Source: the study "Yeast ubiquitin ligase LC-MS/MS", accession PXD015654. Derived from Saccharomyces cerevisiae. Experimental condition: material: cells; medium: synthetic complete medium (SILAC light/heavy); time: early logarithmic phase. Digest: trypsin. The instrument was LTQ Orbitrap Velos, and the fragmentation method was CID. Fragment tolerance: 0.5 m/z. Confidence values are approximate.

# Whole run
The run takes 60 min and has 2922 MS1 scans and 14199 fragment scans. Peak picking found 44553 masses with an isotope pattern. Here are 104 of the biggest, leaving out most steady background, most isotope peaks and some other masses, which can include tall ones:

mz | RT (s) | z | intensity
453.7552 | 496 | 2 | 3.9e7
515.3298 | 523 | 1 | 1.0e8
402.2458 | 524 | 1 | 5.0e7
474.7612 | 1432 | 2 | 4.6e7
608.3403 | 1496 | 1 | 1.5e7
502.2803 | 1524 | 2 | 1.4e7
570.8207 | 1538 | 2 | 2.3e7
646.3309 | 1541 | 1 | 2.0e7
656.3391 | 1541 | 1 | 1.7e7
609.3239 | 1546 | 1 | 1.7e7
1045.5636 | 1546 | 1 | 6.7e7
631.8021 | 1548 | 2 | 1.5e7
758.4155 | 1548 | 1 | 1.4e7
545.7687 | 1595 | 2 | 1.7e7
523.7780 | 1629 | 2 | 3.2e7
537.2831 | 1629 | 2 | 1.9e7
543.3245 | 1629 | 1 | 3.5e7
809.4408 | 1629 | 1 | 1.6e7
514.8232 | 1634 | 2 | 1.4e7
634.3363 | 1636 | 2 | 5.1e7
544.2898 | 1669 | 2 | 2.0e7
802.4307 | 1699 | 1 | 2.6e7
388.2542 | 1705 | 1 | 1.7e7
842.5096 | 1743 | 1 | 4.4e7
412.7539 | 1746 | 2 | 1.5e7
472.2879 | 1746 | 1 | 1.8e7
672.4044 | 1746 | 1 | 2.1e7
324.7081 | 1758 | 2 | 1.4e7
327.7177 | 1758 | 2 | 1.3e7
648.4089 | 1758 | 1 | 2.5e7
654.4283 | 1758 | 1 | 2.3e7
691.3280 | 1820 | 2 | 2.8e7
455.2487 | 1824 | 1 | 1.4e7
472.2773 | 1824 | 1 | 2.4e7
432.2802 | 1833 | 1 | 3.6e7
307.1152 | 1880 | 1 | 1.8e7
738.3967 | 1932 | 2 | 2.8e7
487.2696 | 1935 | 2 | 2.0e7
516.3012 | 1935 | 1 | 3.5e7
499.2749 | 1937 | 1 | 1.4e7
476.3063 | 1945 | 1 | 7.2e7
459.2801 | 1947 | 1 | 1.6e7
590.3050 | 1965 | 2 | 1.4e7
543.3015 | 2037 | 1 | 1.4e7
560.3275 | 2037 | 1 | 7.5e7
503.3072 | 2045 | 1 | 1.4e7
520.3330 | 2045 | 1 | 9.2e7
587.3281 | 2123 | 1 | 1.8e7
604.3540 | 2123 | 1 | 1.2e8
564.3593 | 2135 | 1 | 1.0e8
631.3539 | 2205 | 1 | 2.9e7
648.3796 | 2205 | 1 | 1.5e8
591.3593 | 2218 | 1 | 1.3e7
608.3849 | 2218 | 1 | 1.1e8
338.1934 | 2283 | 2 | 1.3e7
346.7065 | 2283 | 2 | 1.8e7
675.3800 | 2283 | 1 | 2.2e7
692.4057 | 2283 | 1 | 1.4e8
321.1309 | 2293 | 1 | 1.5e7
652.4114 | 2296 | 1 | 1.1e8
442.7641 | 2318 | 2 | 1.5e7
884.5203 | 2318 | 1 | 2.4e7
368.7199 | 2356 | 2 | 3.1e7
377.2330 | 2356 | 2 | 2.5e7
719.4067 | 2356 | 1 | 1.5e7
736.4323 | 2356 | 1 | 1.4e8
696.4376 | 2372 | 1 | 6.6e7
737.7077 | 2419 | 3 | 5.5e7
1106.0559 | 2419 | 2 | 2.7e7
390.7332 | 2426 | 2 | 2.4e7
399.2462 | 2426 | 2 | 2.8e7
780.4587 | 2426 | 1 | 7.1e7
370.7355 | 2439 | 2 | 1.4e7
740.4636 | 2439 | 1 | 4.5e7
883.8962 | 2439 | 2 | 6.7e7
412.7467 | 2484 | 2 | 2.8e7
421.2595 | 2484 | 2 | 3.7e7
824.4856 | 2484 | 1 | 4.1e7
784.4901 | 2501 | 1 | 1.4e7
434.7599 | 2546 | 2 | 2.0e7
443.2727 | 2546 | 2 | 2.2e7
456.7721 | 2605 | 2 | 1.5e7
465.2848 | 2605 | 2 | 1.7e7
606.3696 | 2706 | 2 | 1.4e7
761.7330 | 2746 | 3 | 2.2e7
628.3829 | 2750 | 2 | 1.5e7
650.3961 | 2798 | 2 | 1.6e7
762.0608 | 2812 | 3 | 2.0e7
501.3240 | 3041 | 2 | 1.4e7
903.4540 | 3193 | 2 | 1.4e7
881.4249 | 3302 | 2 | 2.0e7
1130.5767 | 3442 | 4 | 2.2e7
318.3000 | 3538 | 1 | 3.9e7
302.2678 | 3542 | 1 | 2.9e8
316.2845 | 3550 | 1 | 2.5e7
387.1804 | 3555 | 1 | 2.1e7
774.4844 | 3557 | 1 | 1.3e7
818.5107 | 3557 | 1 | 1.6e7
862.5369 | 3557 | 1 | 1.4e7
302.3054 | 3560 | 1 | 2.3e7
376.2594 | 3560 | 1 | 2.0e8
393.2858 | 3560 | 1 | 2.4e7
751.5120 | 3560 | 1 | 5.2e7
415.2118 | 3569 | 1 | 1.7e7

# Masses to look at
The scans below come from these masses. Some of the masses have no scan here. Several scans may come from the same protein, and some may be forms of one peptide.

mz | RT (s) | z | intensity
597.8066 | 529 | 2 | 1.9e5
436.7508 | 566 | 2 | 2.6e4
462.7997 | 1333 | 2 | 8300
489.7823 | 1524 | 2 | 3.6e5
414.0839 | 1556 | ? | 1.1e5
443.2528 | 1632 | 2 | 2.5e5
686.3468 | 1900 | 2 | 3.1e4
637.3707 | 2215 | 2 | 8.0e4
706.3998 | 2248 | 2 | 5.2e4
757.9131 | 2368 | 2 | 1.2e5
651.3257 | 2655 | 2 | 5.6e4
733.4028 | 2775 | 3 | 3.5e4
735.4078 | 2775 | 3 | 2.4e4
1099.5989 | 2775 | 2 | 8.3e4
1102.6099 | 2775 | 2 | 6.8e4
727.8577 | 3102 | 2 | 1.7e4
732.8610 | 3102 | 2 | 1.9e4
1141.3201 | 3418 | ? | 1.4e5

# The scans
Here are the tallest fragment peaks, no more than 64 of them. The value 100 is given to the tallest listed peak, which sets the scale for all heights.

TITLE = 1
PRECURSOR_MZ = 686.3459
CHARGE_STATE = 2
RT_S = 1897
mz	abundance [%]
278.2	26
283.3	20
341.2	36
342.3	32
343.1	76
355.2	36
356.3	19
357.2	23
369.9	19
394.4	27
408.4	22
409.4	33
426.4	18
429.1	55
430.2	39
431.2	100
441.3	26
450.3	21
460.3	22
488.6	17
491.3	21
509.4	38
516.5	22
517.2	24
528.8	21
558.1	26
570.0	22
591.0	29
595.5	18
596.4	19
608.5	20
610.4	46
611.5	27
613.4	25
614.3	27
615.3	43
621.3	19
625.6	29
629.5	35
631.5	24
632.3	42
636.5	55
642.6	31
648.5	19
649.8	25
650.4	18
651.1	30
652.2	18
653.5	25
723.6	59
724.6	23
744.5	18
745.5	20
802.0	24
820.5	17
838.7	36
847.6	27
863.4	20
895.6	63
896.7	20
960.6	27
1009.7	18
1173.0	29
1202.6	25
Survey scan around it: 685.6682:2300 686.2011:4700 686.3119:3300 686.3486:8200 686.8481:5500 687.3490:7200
Suggested sequence: QAYNGDLTDLQK(+6)
Match confidence: firm
Protein: Glutamate 5-kinase (PRO1, P32264)
Marked peaks:
394.4,y3
460.3,b4-NH3
509.4,y4
516.5,b5-H2O
610.4,y5
631.5,b6-H2O
723.6,y6
724.6,y6 13C
744.5,b7-H2O
745.5,b7-NH3
838.7,y7
863.4,b8
895.6,y8
896.7,y8 13C
960.6,b9-H2O
1009.7,y9
1202.6,b11-NH3

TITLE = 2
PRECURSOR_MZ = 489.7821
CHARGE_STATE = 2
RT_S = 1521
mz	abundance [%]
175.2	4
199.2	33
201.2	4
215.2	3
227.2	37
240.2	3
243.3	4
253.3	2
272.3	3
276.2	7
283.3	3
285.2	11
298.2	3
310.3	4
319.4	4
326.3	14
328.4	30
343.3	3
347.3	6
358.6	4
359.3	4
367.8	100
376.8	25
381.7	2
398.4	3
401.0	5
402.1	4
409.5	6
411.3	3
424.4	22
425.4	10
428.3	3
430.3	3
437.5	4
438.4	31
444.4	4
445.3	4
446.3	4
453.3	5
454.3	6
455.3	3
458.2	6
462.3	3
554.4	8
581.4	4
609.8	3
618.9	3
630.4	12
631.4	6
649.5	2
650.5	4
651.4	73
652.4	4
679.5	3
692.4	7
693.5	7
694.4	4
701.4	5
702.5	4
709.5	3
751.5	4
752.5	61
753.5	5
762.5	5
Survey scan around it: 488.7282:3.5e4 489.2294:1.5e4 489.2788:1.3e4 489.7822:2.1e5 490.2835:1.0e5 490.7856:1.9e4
Suggested sequence: LLTPENASK(+6)
Match confidence: good
Protein: Vacuolar zinc transporter COT1 (COT1, P32798)
Marked peaks:
199.2,a2
227.2,b2
240.2,y2
310.3,b3-H2O
326.3,y6^2
328.4,b3
367.8,y7-H2O^2
376.8,y7^2
424.4,y8-H2O^2
425.4,y4 or b4
554.4,y5 or b5
650.5,b6-H2O
651.4,y6
652.4,y6 13C
752.5,y7
753.5,y7 13C

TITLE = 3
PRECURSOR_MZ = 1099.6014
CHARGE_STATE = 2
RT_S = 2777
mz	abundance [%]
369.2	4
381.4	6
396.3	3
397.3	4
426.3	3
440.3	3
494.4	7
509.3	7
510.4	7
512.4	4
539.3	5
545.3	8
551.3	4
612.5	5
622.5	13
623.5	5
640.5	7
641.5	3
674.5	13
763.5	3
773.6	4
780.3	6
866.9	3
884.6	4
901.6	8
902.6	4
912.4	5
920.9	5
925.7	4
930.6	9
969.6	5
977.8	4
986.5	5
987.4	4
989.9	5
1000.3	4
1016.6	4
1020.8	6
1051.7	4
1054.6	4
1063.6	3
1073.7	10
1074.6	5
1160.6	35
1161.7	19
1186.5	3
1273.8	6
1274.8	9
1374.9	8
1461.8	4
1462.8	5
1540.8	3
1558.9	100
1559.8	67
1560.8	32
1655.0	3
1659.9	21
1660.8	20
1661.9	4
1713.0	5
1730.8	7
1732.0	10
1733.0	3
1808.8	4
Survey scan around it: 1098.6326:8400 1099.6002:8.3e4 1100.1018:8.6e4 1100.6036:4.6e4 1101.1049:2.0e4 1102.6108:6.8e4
Suggested sequence: ILLQATPSTLSGDQVEGDLLK
Match confidence: firm
Protein: Vacuolar zinc transporter COT1 (COT1, P32798)
Marked peaks:
440.3,a4
545.3,y5
612.5,a6
622.5,b6-H2O
640.5,b6
641.5,b6 13C
674.5,y6
773.6,y7
884.6,y8-NH3
901.6,y8
902.6,y8 13C
925.7,b9
986.5,y19^2
1016.6,y9
1020.8,b10-H2O
1073.7,y10
1074.6,y10 13C
1160.6,y11
1161.7,y11 13C
1273.8,y12
1374.9,y13
1461.8,y14
1540.8,y15-H2O
1558.9,y15
1559.8,y15 13C
1659.9,y16
1660.8,y16 13C
1713.0,y17-H2O

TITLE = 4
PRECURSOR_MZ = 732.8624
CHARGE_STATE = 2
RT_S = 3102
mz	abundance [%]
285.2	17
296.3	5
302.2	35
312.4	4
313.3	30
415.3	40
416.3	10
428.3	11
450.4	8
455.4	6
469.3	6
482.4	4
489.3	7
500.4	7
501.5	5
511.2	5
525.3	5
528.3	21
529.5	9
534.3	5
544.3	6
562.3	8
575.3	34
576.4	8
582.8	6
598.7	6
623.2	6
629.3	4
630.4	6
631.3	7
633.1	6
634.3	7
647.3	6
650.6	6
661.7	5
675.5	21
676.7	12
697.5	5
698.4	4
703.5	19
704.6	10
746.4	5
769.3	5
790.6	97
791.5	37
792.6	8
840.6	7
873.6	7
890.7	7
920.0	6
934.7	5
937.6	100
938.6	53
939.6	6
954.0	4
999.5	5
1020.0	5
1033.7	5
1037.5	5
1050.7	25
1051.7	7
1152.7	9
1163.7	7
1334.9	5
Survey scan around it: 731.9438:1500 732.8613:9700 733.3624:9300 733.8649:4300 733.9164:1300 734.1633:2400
Suggested sequence: WDLLFSQFDQR(+10)
Match confidence: firm
Protein: Glutamate 5-kinase (PRO1, P32264)
Marked peaks:
285.2,b2-NH3
296.3,y2-NH3
302.2,b2
313.3,y2
415.3,b3
416.3,b3 13C
428.3,y3
469.3,y7^2
500.4,a4
528.3,b4
529.5,b4 13C
575.3,y4
576.4,y4 13C
675.5,b5
703.5,y5
704.6,y5 13C
790.6,y6
791.5,y6 13C
873.6,b7-NH3
890.7,b7
937.6,y7
938.6,y7 13C
1033.7,y8-NH3
1037.5,b8
1050.7,y8
1051.7,y8 13C
1152.7,b9
1163.7,y9

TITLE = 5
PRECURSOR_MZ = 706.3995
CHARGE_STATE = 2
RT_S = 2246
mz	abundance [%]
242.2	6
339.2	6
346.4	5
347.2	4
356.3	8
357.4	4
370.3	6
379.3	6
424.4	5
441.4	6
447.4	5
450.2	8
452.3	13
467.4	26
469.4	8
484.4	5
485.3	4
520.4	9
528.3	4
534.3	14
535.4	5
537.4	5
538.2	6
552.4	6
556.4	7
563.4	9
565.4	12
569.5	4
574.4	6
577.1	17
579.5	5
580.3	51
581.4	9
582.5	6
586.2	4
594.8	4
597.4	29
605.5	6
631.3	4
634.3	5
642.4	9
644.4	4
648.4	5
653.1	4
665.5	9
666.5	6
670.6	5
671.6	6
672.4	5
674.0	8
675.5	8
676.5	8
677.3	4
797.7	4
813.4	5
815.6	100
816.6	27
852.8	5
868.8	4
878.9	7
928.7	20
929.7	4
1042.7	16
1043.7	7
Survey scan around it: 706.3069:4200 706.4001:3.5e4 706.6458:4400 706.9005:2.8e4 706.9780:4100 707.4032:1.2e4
Suggested sequence: unidentified

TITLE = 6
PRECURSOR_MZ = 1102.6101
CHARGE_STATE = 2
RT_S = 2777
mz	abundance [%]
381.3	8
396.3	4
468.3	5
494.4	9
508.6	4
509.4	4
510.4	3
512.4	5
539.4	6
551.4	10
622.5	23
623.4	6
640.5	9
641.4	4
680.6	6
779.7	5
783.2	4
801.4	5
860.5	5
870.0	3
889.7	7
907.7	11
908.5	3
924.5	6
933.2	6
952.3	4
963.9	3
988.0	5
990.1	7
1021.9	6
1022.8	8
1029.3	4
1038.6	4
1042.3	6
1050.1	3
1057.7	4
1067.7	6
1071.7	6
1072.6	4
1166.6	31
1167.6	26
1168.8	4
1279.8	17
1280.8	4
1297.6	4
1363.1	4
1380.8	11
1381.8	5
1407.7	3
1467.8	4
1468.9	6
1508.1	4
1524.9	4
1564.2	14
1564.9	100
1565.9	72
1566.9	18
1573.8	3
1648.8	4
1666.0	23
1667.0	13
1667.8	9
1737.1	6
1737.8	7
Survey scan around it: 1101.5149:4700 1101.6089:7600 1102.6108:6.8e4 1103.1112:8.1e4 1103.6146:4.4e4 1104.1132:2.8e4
Against scan 3, this peptide measures about 6.02 Da heavier. Recurring here: scan 3's b6. Shifted by that mass: scan 3's y5 to 551.4, y7 to 779.7, y9 to 1022.8, y11 to 1166.6, y12 to 1279.8.
Suggested sequence: ILLQATPSTLSGDQVEGDLLK(+6)
Match confidence: firm
Protein: Vacuolar zinc transporter COT1 (COT1, P32798)
Marked peaks:
468.3,b4
494.4,y4
539.4,b5
551.4,y5
622.5,b6-H2O
640.5,b6
641.4,b6 13C
779.7,y7
783.2,y15^2
907.7,y8 or b9-H2O
933.2,y18^2
1022.8,y9
1038.6,b10
1166.6,y11
1167.6,y11 13C
1279.8,y12
1380.8,y13
1381.8,y13 13C
1407.7,b14-H2O
1467.8,y14
1524.9,b15
1564.9,y15
1565.9,y15 13C
1648.8,y16-NH3
1666.0,y16
1667.0,y16 13C
1737.1,y17

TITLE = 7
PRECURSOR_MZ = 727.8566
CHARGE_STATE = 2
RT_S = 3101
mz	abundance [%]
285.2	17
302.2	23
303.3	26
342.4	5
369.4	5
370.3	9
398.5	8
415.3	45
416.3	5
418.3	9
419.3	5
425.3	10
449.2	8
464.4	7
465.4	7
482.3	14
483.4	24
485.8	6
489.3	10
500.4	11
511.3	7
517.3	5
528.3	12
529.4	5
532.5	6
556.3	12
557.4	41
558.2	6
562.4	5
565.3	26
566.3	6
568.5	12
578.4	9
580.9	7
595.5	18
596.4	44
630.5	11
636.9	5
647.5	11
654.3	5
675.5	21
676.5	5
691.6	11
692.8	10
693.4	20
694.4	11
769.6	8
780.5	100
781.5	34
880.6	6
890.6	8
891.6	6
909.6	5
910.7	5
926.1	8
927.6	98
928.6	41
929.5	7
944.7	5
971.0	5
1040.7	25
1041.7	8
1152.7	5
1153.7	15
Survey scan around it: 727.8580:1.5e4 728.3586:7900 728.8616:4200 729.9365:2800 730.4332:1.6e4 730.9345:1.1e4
Relative to scan 4, this peptide measures about 10.01 Da lighter. The peaks in common include scan 4's b2, b3, b4, b5, b7 and b9. Shifted by that mass: that scan's y2 to 303.3, y3 to 418.3, y4 to 565.3, y5 to 693.4, y6 to 780.5.
Suggested sequence: WDLLFSQFDQR
Match confidence: firm
Protein: Glutamate 5-kinase (PRO1, P32264)
Marked peaks:
285.2,y2-H2O
302.2,b2
303.3,y2
415.3,b3
416.3,b3 13C
418.3,y3
464.4,y7^2
500.4,a4
528.3,b4
529.4,b4 13C
565.3,y4
566.3,y4 13C
568.5,y9-H2O^2
675.5,b5
676.5,b5 13C
693.4,y5
694.4,y5 13C
780.5,y6
781.5,y6 13C
890.6,b7
909.6,y7-H2O
927.6,y7
928.6,y7 13C
1040.7,y8
1041.7,y8 13C
1152.7,b9
1153.7,y9

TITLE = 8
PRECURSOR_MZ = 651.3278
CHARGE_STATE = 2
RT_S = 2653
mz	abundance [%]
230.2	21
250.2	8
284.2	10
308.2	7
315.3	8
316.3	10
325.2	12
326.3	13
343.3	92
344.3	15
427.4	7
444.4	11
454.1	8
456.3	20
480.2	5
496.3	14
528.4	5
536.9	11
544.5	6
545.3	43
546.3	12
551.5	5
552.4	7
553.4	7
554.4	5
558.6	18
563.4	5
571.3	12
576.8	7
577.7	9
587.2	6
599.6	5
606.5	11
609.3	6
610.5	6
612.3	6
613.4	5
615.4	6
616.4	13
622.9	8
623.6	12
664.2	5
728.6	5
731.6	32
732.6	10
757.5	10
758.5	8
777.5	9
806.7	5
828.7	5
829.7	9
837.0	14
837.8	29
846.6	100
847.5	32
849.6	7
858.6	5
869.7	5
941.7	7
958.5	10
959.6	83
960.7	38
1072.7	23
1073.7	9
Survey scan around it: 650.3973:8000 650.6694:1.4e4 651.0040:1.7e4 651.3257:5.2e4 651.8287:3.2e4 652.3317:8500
Suggested sequence: NDILDWTQYK(+6)
Match confidence: firm
Protein: Glutamate 5-kinase (PRO1, P32264)
Marked peaks:
230.2,b2
315.3,a3
316.3,y2
325.2,b3-H2O
326.3,b3-NH3
343.3,b3
427.4,y3-NH3
444.4,y3
456.3,b4
528.4,y4-NH3
536.9,y8^2
545.3,y4
546.3,y4 13C
571.3,b5
731.6,y5
732.6,y5 13C
757.5,b6
828.7,y6-H2O
846.6,y6
847.5,y6 13C
858.6,b7
941.7,y7-H2O
959.6,y7
960.7,y7 13C
1072.7,y8
1073.7,y8 13C

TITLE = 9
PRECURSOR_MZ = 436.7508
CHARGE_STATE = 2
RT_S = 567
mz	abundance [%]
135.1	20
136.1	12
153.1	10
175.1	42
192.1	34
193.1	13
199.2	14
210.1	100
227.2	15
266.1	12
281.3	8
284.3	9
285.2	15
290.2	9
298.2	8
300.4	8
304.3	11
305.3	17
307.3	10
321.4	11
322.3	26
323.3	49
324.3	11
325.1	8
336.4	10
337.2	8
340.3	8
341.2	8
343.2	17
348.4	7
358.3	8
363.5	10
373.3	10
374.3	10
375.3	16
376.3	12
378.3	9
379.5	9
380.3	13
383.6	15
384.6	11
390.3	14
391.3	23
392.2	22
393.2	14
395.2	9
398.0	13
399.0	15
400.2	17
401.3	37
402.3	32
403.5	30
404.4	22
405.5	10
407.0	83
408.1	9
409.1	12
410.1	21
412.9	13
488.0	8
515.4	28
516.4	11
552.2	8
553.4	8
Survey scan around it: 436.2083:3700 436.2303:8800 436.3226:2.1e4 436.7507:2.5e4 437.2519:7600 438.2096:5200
Suggested sequence: not identified

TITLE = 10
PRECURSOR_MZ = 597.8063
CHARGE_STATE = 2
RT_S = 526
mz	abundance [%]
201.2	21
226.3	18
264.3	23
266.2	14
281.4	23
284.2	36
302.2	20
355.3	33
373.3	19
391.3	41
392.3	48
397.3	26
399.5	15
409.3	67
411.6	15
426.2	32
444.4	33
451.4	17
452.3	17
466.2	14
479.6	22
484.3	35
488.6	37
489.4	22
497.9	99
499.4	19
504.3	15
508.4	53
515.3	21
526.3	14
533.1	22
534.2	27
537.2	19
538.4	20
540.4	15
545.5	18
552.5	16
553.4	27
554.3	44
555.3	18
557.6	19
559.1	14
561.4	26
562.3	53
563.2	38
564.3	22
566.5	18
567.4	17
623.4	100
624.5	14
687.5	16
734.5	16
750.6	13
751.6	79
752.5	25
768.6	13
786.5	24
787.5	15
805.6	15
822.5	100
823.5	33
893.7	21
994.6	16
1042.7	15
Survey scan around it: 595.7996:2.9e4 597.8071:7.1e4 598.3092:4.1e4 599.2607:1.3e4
Suggested sequence: AETAAQDVQQK(+6)
Match confidence: firm
Protein: Protein ZEO1 (ZEO1, Q08245)
Marked peaks:
201.2,b2
264.3,y2-NH3
281.4,y2
284.2,b3-H2O
302.2,b3
355.3,b4-H2O
373.3,b4
391.3,y3-H2O
392.3,y3-NH3
409.3,y3
444.4,b5
497.9,y9^2
508.4,y4
562.3,y10^2
623.4,y5
624.5,y5 13C
687.5,b7
734.5,y6-NH3
751.6,y6
752.5,y6 13C
786.5,b8
787.5,b8 13C
805.6,y7-NH3
822.5,y7
823.5,y7 13C
893.7,y8
994.6,y9
1042.7,b10

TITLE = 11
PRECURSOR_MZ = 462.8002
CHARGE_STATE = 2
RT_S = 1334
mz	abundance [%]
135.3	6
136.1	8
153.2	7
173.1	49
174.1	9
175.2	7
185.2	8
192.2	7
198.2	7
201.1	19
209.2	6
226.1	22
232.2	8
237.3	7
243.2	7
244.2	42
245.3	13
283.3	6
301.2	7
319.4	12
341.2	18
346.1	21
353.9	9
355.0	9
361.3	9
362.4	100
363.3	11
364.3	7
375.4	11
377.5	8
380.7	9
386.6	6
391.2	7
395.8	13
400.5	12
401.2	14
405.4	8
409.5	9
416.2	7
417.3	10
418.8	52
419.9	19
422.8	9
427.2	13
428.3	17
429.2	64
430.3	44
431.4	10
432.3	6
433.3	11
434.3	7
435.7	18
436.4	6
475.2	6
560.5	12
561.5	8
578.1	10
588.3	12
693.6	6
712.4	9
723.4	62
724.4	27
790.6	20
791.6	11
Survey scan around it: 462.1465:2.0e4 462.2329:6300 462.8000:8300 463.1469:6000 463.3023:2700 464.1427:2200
Suggested sequence: K(+6)PEQLIGK(+6)
Match confidence: tentative
Protein: ATP phosphoribosyltransferase (HIS1, P00498), if the peptide is right
Marked peaks:
135.3,y1-H2O
136.1,y1-NH3
153.2,y1
192.2,y2-H2O
232.2,b2
361.3,b3
395.8,y7^2
436.4,y4
693.6,y6
790.6,y7
791.6,y7 13C

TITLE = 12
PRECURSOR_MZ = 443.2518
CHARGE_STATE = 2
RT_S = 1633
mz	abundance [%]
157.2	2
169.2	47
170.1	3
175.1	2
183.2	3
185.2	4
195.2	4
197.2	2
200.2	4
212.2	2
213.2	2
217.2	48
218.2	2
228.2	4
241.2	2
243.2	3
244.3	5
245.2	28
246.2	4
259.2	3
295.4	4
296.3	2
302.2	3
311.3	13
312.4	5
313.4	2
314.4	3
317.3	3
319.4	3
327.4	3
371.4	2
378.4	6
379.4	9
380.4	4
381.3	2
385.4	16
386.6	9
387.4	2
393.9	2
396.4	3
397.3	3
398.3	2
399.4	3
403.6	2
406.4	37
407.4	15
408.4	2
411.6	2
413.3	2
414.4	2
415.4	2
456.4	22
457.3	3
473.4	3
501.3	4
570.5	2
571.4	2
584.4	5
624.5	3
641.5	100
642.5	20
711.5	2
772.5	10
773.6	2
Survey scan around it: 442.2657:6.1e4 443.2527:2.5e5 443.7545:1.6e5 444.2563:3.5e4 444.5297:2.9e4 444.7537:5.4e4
Suggested sequence: IMGQAPIR
Match confidence: firm
Protein: Protein RCR2 (RCR2, Q03446)
Marked peaks:
157.2,y1-H2O
175.1,y1
217.2,a2
245.2,b2
302.2,b3
385.4,y3
413.3,b4-NH3
456.4,y4
457.3,y4 13C
501.3,b5
584.4,y5
624.5,y6-NH3
641.5,y6
642.5,y6 13C
711.5,b7
772.5,y7
773.6,y7 13C

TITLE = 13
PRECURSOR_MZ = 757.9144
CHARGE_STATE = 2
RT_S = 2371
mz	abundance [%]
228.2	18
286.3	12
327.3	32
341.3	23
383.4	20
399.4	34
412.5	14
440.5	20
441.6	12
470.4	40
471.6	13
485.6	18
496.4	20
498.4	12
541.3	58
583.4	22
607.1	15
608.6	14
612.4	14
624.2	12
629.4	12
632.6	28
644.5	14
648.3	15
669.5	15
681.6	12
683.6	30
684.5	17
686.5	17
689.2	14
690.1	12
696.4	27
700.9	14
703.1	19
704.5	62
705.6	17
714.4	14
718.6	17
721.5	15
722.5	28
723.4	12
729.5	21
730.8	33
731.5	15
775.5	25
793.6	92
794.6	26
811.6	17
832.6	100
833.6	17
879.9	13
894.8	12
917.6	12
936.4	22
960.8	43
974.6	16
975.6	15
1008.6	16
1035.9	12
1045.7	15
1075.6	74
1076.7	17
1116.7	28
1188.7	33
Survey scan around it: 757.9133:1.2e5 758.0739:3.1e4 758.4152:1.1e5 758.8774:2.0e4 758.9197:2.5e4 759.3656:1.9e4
Suggested sequence: GAVVIDQGAYAALTR(+10)
Match confidence: firm
Protein: Glutamate 5-kinase (PRO1, P32264)
Marked peaks:
228.2,b3
286.3,y2
327.3,b4
399.4,y3
412.5,a5
440.5,b5
470.4,y4
541.3,y5
644.5,y12^2
683.6,b7
684.5,b7 13C
686.5,y6-H2O
704.5,y6
705.6,y6 13C
722.5,b8-H2O
723.4,b8-H2O 13C
729.5,y14^2
775.5,y7
793.6,b9-H2O
794.6,b9-H2O 13C
811.6,b9
832.6,y8
833.6,y8 13C
960.8,y9
974.6,b10
1045.7,b11
1075.6,y10
1076.7,y10 13C
1116.7,b12
1188.7,y11

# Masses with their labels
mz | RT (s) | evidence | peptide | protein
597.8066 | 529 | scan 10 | AETAAQDVQQK(+6) | ZEO1
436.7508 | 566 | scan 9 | not assigned | -
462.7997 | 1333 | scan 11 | K(+6)PEQLIGK(+6) (only a guess) | HIS1, if the peptide is right
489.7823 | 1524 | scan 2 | LLTPENASK(+6) | COT1
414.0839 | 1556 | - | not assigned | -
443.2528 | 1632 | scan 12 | IMGQAPIR | RCR2
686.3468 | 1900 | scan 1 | QAYNGDLTDLQK(+6) | PRO1
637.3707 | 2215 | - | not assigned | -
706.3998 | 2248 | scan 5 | not assigned | -
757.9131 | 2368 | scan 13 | GAVVIDQGAYAALTR(+10) | PRO1
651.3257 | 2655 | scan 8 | NDILDWTQYK(+6) | PRO1
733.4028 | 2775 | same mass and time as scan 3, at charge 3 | ILLQATPSTLSGDQVEGDLLK | COT1
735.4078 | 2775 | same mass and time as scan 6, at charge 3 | ILLQATPSTLSGDQVEGDLLK(+6) | COT1
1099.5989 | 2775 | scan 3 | ILLQATPSTLSGDQVEGDLLK | COT1
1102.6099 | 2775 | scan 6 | ILLQATPSTLSGDQVEGDLLK(+6) | COT1
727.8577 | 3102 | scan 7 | WDLLFSQFDQR | PRO1
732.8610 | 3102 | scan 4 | WDLLFSQFDQR(+10) | PRO1
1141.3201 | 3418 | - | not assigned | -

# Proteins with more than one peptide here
- Scans 1, 4, 7, 8 and 13: 4 peptides of Glutamate 5-kinase (PRO1, P32264). These scans cover residues 93-103, 112-121, 270-281 and 322-336 of its 428 residues.
- Scans 2, 3 and 6: 2 peptides of Vacuolar zinc transporter COT1 (COT1, P32798). These scans cover residues 204-212 and 302-322 of its 439 residues.